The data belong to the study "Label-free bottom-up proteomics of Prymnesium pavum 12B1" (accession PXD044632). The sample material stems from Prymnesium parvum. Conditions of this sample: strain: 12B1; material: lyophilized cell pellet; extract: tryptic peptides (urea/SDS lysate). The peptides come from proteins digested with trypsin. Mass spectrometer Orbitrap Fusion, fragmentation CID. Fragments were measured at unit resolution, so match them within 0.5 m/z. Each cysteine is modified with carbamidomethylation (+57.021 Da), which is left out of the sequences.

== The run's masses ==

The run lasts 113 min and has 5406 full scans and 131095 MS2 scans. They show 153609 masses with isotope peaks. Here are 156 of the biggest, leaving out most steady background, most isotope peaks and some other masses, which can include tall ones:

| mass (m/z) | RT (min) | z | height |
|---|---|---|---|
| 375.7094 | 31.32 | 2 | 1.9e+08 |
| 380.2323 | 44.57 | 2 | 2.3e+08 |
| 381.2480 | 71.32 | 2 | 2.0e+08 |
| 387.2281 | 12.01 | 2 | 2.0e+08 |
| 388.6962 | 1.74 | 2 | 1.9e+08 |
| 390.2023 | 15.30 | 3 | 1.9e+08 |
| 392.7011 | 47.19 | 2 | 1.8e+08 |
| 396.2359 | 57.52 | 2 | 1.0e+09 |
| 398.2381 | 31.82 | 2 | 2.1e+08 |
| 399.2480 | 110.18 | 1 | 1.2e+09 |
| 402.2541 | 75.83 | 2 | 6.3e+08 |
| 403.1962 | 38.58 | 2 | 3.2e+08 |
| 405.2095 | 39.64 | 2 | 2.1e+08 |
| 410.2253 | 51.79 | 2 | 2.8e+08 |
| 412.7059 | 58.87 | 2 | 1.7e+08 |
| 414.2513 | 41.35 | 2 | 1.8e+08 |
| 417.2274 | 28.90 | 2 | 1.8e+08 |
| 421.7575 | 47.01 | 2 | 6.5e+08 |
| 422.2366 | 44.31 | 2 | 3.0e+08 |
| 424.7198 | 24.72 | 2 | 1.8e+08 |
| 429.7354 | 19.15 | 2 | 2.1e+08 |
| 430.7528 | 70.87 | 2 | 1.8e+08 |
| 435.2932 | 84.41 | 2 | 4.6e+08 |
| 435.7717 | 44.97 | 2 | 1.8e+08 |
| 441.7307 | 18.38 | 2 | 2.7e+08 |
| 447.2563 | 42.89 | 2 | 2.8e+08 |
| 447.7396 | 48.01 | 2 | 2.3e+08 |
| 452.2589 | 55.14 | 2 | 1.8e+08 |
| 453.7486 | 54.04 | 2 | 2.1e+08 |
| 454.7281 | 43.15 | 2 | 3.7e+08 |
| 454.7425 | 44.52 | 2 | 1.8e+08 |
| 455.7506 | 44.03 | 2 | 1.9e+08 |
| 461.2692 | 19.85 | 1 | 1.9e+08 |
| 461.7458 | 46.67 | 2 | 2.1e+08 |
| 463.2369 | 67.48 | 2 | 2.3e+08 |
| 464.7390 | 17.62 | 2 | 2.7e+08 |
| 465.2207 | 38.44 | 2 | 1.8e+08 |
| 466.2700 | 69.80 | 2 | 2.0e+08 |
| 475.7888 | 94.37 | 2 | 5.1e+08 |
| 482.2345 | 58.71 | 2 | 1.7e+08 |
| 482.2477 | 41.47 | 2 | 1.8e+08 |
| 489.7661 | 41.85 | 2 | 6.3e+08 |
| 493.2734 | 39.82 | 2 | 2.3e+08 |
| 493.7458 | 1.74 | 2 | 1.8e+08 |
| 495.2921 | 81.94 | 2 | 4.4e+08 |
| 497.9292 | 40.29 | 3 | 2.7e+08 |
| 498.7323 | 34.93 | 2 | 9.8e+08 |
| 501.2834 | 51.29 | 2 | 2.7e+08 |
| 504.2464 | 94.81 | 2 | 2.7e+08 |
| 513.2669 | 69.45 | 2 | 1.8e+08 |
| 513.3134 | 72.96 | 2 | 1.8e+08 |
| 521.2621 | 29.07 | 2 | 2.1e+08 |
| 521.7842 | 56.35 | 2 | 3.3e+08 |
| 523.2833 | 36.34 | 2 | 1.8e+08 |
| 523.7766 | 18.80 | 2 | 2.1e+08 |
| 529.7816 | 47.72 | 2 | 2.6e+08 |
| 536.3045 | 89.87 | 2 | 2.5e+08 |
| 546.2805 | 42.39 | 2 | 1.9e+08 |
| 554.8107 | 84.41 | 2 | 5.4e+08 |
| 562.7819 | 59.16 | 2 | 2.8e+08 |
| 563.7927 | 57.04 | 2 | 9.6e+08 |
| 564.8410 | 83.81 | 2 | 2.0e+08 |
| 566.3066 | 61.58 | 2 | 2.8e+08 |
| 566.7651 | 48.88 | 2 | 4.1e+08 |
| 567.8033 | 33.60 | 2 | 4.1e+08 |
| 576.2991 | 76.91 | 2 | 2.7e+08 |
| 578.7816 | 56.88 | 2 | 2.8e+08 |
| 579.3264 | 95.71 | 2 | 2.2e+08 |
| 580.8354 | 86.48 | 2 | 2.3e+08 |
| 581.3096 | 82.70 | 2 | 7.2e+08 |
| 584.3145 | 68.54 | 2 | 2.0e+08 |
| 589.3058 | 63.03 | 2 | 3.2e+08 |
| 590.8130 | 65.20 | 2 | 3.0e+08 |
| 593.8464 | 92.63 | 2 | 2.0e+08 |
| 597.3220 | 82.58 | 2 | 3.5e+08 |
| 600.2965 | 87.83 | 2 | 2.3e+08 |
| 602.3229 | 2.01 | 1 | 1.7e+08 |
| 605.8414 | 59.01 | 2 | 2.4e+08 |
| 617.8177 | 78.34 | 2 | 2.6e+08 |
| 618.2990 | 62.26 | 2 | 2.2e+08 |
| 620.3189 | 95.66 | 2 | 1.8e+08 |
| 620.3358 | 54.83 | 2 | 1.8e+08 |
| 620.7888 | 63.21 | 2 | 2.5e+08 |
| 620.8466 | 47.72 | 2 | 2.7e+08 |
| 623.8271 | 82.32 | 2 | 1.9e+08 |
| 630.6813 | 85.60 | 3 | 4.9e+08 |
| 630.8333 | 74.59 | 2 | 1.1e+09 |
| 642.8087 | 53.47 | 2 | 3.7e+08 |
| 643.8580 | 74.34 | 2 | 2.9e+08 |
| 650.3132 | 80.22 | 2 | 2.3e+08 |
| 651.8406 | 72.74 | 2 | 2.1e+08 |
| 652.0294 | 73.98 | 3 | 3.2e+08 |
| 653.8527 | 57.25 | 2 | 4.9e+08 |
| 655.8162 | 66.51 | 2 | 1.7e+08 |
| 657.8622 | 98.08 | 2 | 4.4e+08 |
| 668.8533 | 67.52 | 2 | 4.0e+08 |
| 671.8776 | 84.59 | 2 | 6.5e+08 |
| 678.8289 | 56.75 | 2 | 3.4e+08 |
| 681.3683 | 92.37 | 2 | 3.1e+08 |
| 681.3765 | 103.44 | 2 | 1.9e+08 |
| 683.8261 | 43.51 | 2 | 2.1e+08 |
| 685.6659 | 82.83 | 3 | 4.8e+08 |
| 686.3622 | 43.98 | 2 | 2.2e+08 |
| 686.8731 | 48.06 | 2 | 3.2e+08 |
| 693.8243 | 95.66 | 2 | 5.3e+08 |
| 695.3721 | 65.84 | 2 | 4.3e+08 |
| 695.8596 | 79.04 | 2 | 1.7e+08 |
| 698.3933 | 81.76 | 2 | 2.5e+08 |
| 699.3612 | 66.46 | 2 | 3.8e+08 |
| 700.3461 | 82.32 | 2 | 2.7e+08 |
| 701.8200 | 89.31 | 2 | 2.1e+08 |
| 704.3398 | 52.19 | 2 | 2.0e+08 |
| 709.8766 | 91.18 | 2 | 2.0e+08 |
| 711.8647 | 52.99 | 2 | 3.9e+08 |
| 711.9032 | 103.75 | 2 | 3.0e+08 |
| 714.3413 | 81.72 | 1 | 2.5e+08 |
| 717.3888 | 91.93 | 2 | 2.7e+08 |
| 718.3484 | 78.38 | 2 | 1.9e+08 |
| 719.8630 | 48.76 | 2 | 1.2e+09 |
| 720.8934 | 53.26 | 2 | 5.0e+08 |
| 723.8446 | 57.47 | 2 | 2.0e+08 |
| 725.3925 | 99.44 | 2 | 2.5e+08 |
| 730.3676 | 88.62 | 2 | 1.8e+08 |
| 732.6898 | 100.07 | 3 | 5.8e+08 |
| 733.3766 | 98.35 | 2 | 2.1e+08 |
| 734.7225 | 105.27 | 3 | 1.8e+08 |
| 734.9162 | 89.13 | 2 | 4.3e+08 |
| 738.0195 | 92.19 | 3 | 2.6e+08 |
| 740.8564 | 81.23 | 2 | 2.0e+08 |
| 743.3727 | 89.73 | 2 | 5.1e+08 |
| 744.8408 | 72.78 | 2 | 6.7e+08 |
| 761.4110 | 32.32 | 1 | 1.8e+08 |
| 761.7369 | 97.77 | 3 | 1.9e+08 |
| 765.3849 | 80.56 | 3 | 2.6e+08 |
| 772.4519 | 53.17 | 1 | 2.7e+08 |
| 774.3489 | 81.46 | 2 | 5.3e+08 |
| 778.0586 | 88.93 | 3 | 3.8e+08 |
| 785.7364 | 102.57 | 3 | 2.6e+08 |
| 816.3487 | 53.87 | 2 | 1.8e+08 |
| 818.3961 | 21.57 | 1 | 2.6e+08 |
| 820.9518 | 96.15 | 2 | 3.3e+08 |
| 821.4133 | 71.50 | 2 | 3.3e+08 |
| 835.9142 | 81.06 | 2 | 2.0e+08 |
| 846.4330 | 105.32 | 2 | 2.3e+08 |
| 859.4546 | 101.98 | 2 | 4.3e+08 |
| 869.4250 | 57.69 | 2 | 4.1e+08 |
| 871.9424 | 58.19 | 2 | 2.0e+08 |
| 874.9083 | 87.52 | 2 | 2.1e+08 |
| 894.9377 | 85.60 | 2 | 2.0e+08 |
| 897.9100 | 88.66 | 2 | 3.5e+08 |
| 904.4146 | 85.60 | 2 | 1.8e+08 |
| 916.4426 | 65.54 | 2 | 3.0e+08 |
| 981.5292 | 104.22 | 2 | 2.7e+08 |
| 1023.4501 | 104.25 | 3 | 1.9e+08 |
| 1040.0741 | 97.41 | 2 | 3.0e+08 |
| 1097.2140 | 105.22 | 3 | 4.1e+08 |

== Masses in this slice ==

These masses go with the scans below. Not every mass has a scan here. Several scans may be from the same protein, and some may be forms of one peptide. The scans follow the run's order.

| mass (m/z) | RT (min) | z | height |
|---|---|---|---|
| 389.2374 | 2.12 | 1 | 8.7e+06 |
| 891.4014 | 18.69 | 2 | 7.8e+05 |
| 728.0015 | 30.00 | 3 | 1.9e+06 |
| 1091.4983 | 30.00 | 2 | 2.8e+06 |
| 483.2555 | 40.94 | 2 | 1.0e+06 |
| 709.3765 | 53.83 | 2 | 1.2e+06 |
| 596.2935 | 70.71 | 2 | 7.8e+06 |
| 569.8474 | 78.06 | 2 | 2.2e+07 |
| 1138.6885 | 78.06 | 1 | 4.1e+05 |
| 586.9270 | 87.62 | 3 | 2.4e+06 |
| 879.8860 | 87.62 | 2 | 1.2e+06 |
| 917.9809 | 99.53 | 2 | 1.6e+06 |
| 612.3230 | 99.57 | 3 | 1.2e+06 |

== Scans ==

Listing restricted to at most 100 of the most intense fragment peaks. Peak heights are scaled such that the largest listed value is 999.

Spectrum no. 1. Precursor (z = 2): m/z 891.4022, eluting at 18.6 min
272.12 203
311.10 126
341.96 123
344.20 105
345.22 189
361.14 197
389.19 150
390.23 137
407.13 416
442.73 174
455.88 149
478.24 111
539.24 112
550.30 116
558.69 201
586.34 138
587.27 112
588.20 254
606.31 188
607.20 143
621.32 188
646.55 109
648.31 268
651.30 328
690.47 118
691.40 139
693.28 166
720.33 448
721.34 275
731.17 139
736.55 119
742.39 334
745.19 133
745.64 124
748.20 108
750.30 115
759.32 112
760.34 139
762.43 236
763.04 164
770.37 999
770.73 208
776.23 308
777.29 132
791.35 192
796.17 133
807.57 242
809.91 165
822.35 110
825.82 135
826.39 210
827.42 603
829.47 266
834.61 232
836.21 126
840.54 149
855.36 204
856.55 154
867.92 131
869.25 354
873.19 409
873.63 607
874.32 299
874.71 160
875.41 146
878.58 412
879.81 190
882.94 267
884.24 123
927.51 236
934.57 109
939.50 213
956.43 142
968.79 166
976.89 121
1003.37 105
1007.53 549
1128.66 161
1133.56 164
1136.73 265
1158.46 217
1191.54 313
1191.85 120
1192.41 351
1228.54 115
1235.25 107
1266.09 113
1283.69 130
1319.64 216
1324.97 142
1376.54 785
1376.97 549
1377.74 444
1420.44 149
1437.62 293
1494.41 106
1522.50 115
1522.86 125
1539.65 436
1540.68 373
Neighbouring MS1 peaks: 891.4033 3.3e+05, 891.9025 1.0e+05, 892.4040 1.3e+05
Likeliest peptide: NQYGQGQQSANSSSTPK
Match probability: 0.99
Source protein: non-specific serine/threonine protein kinase (AB1Y20_011094, A0AB34ILM8)
Explained peaks:
mz,ion
345.22,y3
606.31,y6
720.33,y7
791.35,y8
878.58,y9
1191.54,y12
1319.64,y13
1376.54,y14
1539.65,y15
770.37,y15^2+
834.61,y16^2+
648.31,b6
776.23,b7
1437.62,b14
389.19,b3-NH3
759.32,b7-NH3
1158.46,b11-H2O
721.34,y7 iso1
777.29,b7 iso1
1540.68,y15 iso1

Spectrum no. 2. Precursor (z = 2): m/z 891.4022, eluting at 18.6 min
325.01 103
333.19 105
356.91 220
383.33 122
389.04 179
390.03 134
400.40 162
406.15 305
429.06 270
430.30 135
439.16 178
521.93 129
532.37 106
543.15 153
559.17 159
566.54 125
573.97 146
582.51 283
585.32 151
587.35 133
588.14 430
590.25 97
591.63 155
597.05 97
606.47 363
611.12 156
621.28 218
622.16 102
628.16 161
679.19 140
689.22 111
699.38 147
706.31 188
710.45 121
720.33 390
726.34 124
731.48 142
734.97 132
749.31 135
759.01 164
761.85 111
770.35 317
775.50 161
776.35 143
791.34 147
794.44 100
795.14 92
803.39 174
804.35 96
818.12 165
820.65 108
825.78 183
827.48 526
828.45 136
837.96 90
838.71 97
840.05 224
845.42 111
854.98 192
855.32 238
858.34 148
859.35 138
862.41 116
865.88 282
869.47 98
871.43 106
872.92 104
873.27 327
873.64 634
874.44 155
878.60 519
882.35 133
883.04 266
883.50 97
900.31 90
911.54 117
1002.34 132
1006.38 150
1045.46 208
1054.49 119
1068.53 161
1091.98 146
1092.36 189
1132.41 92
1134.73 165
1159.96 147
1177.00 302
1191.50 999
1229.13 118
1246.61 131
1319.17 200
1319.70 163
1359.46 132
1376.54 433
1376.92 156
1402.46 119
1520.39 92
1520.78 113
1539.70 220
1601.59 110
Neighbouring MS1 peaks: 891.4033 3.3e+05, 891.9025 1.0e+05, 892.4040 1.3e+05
The same precursor as scan 1 and at about the same time. The peaks in common include that scan's y7, y8, y9, y12, y13, y14, y15 and y15^2+.
Likeliest peptide: NQYGQGQQSANSSSTPK
Match probability: 0.99
Source protein: non-specific serine/threonine protein kinase (AB1Y20_011094, A0AB34ILM8)
Explained peaks:
mz,ion
606.47,y6
720.33,y7
791.34,y8
878.60,y9
1006.38,y10
1191.50,y12
1319.70,y13
1376.54,y14
1539.70,y15
770.35,y15^2+
406.15,b3
389.04,b3-NH3
1045.46,b10-NH3
882.35,precursor-H2O^2+

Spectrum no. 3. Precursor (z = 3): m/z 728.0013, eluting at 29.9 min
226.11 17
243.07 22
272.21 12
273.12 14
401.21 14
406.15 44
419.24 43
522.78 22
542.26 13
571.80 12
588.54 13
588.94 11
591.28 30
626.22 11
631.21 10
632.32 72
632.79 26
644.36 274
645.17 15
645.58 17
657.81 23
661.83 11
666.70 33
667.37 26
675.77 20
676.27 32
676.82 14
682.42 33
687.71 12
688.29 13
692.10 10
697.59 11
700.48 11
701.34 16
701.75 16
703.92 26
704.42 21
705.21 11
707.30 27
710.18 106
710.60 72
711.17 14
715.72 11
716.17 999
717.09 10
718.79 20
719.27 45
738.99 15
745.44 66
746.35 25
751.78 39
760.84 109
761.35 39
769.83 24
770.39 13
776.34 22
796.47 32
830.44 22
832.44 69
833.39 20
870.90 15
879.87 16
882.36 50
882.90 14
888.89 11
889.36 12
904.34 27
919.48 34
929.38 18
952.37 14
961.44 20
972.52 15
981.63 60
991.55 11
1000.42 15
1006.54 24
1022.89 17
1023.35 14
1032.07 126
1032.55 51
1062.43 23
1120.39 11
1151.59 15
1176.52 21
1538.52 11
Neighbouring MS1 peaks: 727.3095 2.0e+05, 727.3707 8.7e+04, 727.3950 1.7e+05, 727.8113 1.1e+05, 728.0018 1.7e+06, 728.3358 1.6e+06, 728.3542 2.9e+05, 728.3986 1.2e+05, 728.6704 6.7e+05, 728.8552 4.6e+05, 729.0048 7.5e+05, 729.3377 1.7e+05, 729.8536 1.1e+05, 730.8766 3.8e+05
Relative to scan 1, this peptide measures about 400.19 Da heavier. The peaks in common include that scan's b7. Shifted by that mass: that scan's y3 to 745.44 (y7 here), y6 to 1006.54 (y10 here).
Likeliest peptide: NQYGQGQQSANSSSTPKPTTT
Match probability: 0.99
Source protein: non-specific serine/threonine protein kinase (AB1Y20_011094, A0AB34ILM8)
Explained peaks:
mz,ion
419.24,y4
644.36,y6
745.44,y7
832.44,y8
919.48,y9
1006.54,y10
703.92,y14^2+
796.47,y16^2+
243.07,b2
406.15,b3
591.28,b5
776.34,b7
904.34,b8
1062.43,b10
1176.52,b11
632.32,b12^2+
719.27,b14^2+
769.83,b15^2+
882.36,b17^2+
981.63,b19^2+
1032.07,b20^2+
961.44,y19-H2O^2+
522.78,b10-H2O^2+
710.18,b14-H2O^2+
760.84,b15-H2O^2+
645.17,y6 iso1
746.35,y7 iso1
833.39,y8 iso1

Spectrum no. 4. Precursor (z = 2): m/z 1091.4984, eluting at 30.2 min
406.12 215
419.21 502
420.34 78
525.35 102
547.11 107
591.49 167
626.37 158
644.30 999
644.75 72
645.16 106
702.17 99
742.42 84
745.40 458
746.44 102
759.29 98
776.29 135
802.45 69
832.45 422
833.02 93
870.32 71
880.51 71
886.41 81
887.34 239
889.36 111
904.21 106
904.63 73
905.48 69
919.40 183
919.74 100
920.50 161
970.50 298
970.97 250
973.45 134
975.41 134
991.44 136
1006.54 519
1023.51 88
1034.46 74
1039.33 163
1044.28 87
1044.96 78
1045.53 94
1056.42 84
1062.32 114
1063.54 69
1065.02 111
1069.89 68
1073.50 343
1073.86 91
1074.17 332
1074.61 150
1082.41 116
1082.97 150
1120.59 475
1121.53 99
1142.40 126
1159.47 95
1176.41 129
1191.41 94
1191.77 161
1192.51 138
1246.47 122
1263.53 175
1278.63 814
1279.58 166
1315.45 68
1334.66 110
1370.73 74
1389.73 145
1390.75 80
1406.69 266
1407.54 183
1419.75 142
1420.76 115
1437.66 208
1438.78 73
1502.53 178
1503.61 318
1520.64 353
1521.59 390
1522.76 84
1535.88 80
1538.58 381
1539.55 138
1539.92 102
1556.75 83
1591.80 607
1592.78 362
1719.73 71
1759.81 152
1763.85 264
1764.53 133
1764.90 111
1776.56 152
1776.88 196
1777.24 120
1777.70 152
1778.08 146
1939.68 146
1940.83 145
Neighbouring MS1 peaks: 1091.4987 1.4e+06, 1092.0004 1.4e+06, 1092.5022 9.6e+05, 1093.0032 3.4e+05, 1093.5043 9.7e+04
Same neutral mass as scan 3, in a different charge state and at about the same time. The peaks in common include scan 3's b10, b11, y4, y6, y7, y8, y9 and y10.
Likeliest peptide: NQYGQGQQSANSSSTPKPTTT
Match probability: 0.99
Source protein: non-specific serine/threonine protein kinase (AB1Y20_011094, A0AB34ILM8)
Explained peaks:
mz,ion
419.21,y4
644.30,y6
745.40,y7
832.45,y8
919.40,y9
1006.54,y10
1120.59,y11
1278.63,y13
1406.69,y14
1591.80,y16
1719.73,y17
1776.88,y18
970.50,y19^2+
406.12,b3
776.29,b7
991.44,b9
1062.32,b10
1176.41,b11
1263.53,b12
1437.66,b14
1538.58,b15
1763.85,b17
626.37,y6-H2O
1759.81,y18-NH3
759.29,b7-NH3
886.41,b8-H2O
887.34,b8-NH3
973.45,b9-H2O
1045.53,b10-NH3
1159.47,b11-NH3
1246.47,b12-NH3
1520.64,b15-H2O
1521.59,b15-NH3
1082.41,precursor-H2O^2+
420.34,y4 iso1
746.44,y7 iso1
1121.53,y11 iso1
1279.58,y13 iso1
1407.54,y14 iso1
1438.78,b14 iso1
1522.76,b15-NH3 iso1
1539.55,b15 iso1
1592.78,y16 iso1

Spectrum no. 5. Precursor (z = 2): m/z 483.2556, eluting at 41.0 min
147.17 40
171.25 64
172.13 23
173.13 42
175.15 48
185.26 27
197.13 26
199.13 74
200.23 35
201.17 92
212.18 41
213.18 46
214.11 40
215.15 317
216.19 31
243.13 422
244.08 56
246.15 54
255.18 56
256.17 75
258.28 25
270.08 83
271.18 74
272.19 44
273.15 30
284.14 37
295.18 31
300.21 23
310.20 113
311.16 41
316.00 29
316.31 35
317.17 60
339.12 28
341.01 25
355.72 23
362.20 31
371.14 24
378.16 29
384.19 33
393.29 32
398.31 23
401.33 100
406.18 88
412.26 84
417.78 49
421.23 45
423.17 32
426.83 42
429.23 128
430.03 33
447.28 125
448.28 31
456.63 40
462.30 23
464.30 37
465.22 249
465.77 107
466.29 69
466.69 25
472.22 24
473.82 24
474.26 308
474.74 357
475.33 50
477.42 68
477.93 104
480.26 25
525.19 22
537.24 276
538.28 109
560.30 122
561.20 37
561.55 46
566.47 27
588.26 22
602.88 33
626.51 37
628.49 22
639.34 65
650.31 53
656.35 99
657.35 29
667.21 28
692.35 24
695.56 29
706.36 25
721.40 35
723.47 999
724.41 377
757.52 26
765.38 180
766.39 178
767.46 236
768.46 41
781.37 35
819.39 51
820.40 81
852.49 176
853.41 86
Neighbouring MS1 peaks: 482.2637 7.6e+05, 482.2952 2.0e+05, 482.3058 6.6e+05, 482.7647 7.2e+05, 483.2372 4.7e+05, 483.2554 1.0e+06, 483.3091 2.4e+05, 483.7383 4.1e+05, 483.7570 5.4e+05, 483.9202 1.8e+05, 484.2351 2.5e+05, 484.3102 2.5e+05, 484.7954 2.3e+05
Likeliest peptide: IEYIHYK
Match probability: 0.99
Source protein: non-specific serine/threonine protein kinase (AB1Y20_011094, A0AB34ILM8)
Explained peaks:
mz,ion
147.17,y1
310.20,y2
447.28,y3
560.30,y4
723.47,y5
852.49,y6
243.13,b2
406.18,b3
656.35,b5
819.39,b6
429.23,y3-H2O
706.36,y5-NH3
215.15,a2
474.74,precursor-H2O^2+
448.28,y3 iso1
561.20,y4 iso1
657.35,b5 iso1
724.41,y5 iso1
853.41,y6 iso1

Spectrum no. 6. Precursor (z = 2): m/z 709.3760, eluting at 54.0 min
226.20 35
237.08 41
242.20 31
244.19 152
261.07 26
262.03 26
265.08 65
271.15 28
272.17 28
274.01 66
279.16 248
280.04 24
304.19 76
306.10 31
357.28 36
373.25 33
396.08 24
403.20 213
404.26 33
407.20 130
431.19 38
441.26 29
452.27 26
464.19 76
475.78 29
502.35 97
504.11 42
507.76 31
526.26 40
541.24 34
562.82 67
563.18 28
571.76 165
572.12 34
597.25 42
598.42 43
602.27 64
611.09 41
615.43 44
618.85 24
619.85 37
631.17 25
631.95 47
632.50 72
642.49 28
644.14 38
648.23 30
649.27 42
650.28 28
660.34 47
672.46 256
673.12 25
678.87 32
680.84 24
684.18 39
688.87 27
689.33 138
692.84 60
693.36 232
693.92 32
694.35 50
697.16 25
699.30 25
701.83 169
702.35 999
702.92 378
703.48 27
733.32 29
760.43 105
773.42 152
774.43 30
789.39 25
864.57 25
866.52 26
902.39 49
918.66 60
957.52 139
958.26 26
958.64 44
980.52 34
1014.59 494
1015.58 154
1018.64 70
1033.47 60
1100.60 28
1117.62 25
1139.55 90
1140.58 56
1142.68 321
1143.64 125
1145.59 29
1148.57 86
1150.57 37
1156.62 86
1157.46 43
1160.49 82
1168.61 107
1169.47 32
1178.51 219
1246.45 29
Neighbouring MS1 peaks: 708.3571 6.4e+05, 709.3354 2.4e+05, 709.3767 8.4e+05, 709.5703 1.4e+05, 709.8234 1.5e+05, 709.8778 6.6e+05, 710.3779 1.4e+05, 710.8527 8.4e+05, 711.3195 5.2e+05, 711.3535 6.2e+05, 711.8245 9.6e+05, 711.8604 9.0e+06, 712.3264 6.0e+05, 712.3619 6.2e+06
Likeliest peptide: no peptide assigned

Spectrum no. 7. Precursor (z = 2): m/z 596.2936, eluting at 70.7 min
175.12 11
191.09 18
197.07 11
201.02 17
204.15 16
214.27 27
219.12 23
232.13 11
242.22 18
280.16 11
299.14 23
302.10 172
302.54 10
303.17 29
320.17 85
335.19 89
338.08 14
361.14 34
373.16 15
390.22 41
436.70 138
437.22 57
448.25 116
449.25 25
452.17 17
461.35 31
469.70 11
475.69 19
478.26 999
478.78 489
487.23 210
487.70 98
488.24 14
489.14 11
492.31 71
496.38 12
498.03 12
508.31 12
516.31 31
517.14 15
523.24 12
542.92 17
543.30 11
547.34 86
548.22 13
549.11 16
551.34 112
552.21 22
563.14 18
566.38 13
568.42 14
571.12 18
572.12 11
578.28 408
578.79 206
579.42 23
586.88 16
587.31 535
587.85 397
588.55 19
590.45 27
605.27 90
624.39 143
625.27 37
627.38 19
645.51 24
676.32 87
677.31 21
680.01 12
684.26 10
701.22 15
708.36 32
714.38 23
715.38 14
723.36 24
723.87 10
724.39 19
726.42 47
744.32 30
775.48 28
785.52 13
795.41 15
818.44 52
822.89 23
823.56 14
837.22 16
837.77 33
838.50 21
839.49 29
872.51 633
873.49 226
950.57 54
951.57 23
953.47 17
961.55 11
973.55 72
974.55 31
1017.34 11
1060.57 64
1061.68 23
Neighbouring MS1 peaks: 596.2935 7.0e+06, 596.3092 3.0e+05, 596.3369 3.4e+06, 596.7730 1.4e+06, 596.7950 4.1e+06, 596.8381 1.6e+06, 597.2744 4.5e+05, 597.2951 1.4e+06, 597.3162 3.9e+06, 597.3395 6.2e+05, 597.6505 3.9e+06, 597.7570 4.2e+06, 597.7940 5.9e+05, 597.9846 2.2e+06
Likeliest peptide: MSTPVEVLCR
Match probability: 0.99
Source protein: non-specific serine/threonine protein kinase (AB1Y20_011094, A0AB34ILM8)
Explained peaks:
mz,ion
335.19,y2
448.25,y3
547.34,y4
676.32,y5
775.48,y6
872.51,y7
436.70,y7^2+
973.55,y8
487.23,y8^2+
1060.57,y9
219.12,b2
320.17,b3
516.31,b5
744.32,b7
478.26,y8-H2O^2+
302.10,b3-H2O
726.42,b7-H2O
839.49,b8-H2O
587.31,precursor-H2O^2+
449.25,y3 iso1
548.22,y4 iso1
677.31,y5 iso1
873.49,y7 iso1
974.55,y8 iso1
1061.68,y9 iso1

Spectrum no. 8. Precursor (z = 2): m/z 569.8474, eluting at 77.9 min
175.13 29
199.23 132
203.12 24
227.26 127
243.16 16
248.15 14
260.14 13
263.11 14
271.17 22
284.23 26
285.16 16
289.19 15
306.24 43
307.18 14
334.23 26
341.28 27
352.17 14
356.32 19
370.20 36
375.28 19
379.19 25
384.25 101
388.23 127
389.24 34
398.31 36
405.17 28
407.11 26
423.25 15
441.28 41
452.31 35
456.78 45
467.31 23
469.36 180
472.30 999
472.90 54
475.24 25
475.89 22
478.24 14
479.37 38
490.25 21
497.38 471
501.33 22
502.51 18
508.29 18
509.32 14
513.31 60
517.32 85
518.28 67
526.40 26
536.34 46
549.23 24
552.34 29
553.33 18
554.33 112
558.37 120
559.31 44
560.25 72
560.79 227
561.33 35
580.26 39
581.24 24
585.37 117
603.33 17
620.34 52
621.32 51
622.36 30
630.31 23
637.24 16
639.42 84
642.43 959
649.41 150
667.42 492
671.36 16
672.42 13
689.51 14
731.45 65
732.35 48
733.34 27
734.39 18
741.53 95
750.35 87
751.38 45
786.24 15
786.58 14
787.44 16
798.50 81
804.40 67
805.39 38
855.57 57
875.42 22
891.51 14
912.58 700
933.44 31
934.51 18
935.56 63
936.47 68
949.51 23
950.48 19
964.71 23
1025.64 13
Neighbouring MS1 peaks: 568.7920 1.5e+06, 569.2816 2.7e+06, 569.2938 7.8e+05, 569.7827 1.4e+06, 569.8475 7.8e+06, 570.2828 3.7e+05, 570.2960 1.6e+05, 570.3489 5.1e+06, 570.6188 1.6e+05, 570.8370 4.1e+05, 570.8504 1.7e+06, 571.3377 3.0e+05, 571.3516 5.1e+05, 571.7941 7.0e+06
Likeliest peptide: ILGGGVGIPTVR
Match probability: 0.99
Source protein: non-specific serine/threonine protein kinase (AB1Y20_011094, A0AB34ILM8)
Explained peaks:
mz,ion
175.13,y1
472.30,y4
585.37,y5
642.43,y6
741.53,y7
798.50,y8
855.57,y9
912.58,y10
456.78,y10^2+
513.31,y11^2+
227.26,b2
284.23,b3
341.28,b4
398.31,b5
497.38,b6
554.33,b7
667.42,b8
964.71,b11
479.37,b6-H2O
536.34,b7-H2O
649.41,b8-H2O
199.23,a2
370.20,a5
469.36,a6
526.40,a7
639.42,a8
560.79,precursor-H2O^2+

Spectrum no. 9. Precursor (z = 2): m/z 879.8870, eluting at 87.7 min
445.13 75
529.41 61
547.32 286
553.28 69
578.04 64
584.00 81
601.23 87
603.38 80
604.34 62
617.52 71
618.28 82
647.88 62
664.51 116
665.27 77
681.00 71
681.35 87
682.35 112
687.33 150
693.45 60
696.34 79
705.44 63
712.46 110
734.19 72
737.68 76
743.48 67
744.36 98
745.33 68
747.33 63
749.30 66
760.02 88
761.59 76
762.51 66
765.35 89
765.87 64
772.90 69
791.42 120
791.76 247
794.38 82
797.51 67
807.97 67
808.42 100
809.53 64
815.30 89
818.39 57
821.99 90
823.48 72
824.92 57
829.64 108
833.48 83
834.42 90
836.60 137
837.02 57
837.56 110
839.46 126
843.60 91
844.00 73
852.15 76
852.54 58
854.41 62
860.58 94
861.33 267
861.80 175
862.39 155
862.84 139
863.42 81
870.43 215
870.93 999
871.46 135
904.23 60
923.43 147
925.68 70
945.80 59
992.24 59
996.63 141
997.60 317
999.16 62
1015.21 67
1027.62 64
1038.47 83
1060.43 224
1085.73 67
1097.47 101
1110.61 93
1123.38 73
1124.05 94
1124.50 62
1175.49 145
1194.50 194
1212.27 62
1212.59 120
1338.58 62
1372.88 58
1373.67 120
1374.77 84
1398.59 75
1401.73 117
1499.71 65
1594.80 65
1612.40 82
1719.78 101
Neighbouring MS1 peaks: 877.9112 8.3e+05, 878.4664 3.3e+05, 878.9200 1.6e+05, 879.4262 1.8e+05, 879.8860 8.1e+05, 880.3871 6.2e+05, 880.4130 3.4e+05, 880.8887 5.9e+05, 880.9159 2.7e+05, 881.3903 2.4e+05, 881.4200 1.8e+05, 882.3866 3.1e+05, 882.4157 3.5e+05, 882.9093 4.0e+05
Likeliest peptide: EGYAYDHNFDWTLK
Match probability: 0.99
Source protein: non-specific serine/threonine protein kinase (AB1Y20_011094, A0AB34ILM8)
Explained peaks:
mz,ion
547.32,y4
923.43,y7
1060.43,y8
1175.49,y9
1338.58,y10
705.44,y11^2+
815.30,y13^2+
584.00,b5
1097.47,b9
1212.59,b10
1398.59,b11
1499.71,b12
529.41,y4-H2O
791.42,y6-H2O
681.35,b6-H2O
818.39,b7-H2O
1194.50,b10-H2O
870.93,precursor-H2O^2+

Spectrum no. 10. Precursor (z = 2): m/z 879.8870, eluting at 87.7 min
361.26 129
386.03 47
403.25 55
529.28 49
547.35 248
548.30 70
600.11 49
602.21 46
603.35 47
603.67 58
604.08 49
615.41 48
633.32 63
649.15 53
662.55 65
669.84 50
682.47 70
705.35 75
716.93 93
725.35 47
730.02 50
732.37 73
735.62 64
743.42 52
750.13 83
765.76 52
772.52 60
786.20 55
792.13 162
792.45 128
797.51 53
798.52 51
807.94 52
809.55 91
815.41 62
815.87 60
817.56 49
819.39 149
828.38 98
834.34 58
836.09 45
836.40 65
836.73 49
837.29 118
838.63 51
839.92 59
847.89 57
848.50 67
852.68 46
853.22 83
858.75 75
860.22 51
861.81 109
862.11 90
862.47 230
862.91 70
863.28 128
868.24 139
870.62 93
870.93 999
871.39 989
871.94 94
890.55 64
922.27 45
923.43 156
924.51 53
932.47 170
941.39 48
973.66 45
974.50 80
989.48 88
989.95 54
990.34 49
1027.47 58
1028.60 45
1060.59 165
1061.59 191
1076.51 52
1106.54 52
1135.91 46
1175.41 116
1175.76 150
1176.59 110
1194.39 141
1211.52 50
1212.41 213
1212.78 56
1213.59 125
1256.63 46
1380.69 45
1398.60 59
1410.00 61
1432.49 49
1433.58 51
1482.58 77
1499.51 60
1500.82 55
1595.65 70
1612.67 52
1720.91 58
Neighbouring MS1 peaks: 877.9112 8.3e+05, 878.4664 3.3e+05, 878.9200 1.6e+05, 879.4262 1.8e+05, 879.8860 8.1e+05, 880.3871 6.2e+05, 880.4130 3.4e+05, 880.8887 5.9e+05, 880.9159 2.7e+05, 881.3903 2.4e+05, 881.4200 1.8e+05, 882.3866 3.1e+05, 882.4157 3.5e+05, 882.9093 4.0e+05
Same precursor as scan 9 and at about the same time. Recurring here: that scan's b11, b12, y4, y7, y8, y9, y11^2+ and y13^2+.
Likeliest peptide: EGYAYDHNFDWTLK
Match probability: 0.99
Source protein: non-specific serine/threonine protein kinase (AB1Y20_011094, A0AB34ILM8)
Explained peaks:
mz,ion
361.26,y3
547.35,y4
662.55,y5
809.55,y6
923.43,y7
1060.59,y8
1175.76,y9
669.84,y10^2+
705.35,y11^2+
815.41,y13^2+
836.40,b7
1212.41,b10
1398.60,b11
1499.51,b12
529.28,y4-H2O
792.45,y6-NH3
403.25,b4-H2O
932.47,b8-H2O
1194.39,b10-H2O
1380.69,b11-H2O
1482.58,b12-NH3
1595.65,b13-NH3
870.93,precursor-H2O^2+
548.30,y4 iso1
924.51,y7 iso1
1176.59,y9 iso1

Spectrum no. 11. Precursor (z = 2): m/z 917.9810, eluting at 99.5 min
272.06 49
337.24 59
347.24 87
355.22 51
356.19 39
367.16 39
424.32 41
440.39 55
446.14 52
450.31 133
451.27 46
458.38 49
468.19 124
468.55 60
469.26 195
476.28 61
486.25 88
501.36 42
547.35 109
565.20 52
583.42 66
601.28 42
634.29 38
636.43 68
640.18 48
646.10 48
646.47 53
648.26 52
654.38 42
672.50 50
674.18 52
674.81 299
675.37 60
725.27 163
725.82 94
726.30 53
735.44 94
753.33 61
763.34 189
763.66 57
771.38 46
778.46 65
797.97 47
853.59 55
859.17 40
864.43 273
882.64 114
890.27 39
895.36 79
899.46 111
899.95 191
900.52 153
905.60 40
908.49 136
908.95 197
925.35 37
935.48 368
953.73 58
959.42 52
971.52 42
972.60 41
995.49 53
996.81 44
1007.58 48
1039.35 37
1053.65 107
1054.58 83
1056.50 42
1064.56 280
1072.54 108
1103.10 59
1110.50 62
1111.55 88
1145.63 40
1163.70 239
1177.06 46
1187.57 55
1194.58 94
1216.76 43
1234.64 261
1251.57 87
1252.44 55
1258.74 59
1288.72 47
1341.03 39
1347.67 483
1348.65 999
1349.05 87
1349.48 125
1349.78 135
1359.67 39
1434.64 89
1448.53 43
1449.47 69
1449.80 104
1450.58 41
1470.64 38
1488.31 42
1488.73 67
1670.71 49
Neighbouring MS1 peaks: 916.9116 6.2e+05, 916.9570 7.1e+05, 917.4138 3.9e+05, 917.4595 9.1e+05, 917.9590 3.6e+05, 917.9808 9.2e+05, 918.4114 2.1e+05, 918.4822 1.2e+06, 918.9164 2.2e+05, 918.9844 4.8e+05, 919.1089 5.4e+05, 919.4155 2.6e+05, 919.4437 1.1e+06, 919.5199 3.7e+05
Likeliest peptide: VTTVSIAVEATDTAESLK
Match probability: 0.99
Source protein: Ubiquitin-like domain-containing protein (AB1Y20_002441, A0AB34JAN2)
Explained peaks:
mz,ion
347.24,y3
476.28,y4
547.35,y5
648.26,y6
763.34,y7
864.43,y8
935.48,y9
468.19,y9^2+
1064.56,y10
1163.70,y11
1234.64,y12
1347.67,y13
1434.64,y14
601.28,b6
672.50,b7
771.38,b8
900.52,b9
971.52,b10
1072.54,b11
1187.57,b12
1288.72,b13
1359.67,b14
1488.73,b15
1145.63,y11-H2O
583.42,b6-H2O
654.38,b7-H2O
908.95,precursor-H2O^2+

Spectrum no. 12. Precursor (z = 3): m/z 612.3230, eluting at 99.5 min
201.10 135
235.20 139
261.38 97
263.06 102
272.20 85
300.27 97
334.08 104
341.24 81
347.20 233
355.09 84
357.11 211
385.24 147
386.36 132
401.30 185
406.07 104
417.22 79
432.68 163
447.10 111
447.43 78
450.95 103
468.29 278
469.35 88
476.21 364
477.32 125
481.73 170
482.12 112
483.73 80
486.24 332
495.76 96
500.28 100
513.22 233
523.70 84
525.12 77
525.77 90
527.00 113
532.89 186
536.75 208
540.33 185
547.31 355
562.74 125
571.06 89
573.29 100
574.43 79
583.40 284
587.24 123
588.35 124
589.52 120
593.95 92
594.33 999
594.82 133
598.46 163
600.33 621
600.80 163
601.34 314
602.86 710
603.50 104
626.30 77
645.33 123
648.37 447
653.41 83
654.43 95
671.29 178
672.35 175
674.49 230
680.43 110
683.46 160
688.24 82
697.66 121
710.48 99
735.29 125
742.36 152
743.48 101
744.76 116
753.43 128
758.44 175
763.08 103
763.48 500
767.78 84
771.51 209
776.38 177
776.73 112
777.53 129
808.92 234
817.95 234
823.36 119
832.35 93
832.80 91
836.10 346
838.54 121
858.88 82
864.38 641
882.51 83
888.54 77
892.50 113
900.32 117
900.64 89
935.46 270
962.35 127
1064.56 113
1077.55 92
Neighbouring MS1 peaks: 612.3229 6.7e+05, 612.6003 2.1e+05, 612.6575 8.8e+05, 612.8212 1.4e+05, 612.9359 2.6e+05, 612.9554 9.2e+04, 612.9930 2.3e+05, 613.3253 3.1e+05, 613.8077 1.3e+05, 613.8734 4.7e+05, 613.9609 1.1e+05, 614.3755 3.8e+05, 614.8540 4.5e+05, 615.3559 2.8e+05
Same neutral mass as scan 11, at another charge and at about the same time. Shared peaks include scan 11's y4, y5, y6, y7, y8, y9, y9^2+ and y10.
Likeliest peptide: VTTVSIAVEATDTAESLK
Match probability: 0.99
Source protein: Ubiquitin-like domain-containing protein (AB1Y20_002441, A0AB34JAN2)
Explained peaks:
mz,ion
347.20,y3
476.21,y4
547.31,y5
648.37,y6
763.48,y7
864.38,y8
935.46,y9
468.29,y9^2+
1064.56,y10
532.89,y10^2+
674.49,y13^2+
817.95,y16^2+
201.10,b2
401.30,b4
771.51,b8
450.95,b9^2+
486.24,b10^2+
536.75,b11^2+
594.33,b12^2+
680.43,b14^2+
654.43,b7-H2O
753.43,b8-H2O
882.51,b9-H2O
836.10,b17-H2O^2+
477.32,y4 iso1

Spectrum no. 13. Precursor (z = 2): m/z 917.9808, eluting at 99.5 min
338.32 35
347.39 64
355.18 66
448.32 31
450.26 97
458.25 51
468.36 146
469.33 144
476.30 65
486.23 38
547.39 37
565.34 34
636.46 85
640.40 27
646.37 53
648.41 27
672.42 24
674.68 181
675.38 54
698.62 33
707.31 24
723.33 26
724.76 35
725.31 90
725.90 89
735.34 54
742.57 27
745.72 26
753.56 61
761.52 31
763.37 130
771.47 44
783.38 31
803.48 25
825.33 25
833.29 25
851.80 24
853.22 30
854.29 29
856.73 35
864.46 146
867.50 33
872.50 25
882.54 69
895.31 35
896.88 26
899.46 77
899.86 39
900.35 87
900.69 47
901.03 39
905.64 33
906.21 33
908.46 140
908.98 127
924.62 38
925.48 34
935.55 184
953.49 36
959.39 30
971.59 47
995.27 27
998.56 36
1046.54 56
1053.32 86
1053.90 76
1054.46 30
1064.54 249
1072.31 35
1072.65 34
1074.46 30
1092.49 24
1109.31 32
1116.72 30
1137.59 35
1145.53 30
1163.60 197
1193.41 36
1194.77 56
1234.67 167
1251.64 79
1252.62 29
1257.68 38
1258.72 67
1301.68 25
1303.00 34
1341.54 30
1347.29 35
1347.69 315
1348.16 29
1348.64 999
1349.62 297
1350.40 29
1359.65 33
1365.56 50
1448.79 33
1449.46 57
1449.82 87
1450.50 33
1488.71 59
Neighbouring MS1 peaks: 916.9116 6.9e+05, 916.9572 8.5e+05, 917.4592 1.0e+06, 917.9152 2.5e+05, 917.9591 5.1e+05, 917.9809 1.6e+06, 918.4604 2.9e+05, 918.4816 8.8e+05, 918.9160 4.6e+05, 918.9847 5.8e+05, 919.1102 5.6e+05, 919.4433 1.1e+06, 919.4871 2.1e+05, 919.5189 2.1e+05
Same neutral mass as scan 12, at another charge and at about the same time. Shared peaks include that scan's y5, y6, y7, y8, y9, y9^2+, y10 and y13^2+.
Likeliest peptide: VTTVSIAVEATDTAESLK
Match probability: 0.99
Source protein: Ubiquitin-like domain-containing protein (AB1Y20_002441, A0AB34JAN2)
Explained peaks:
mz,ion
347.39,y3
476.30,y4
547.39,y5
648.41,y6
763.37,y7
864.46,y8
935.55,y9
468.36,y9^2+
1064.54,y10
1163.60,y11
1234.67,y12
1347.69,y13
674.68,y13^2+
672.42,b7
771.47,b8
971.59,b10
1072.65,b11
1359.65,b14
1488.71,b15
458.25,y4-H2O
1046.54,y10-H2O
1145.53,y11-H2O
753.56,b8-H2O
882.54,b9-H2O
953.49,b10-H2O
872.50,a9
908.98,precursor-H2O^2+

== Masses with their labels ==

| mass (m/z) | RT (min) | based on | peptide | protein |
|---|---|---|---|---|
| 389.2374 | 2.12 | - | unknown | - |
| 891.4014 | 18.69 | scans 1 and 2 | NQYGQGQQSANSSSTPK | non-specific serine/threonine protein kinase (A0AB34ILM8) |
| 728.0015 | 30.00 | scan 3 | NQYGQGQQSANSSSTPKPTTT | non-specific serine/threonine protein kinase (A0AB34ILM8) |
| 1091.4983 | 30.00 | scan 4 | NQYGQGQQSANSSSTPKPTTT | non-specific serine/threonine protein kinase (A0AB34ILM8) |
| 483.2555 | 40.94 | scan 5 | IEYIHYK | non-specific serine/threonine protein kinase (A0AB34ILM8) |
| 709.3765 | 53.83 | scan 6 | unknown | - |
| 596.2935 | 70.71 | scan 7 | MSTPVEVLCR | non-specific serine/threonine protein kinase (A0AB34ILM8) |
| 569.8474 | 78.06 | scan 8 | ILGGGVGIPTVR | non-specific serine/threonine protein kinase (A0AB34ILM8) |
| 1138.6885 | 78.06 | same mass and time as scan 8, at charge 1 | ILGGGVGIPTVR | non-specific serine/threonine protein kinase (A0AB34ILM8) |
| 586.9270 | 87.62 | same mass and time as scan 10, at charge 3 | EGYAYDHNFDWTLK | non-specific serine/threonine protein kinase (A0AB34ILM8) |
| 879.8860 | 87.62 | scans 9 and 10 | EGYAYDHNFDWTLK | non-specific serine/threonine protein kinase (A0AB34ILM8) |
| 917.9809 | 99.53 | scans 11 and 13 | VTTVSIAVEATDTAESLK | Ubiquitin-like domain-containing protein (A0AB34JAN2) |
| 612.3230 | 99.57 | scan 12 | VTTVSIAVEATDTAESLK | Ubiquitin-like domain-containing protein (A0AB34JAN2) |

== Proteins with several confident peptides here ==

- Scans 1, 2, 3, 4, 5, 7, 8, 9 and 10: 6 peptides of non-specific serine/threonine protein kinase (AB1Y20_011094, A0AB34ILM8). These scans cover residues 61-72, 119-125, 236-245 and 283-317 of its 317 residues.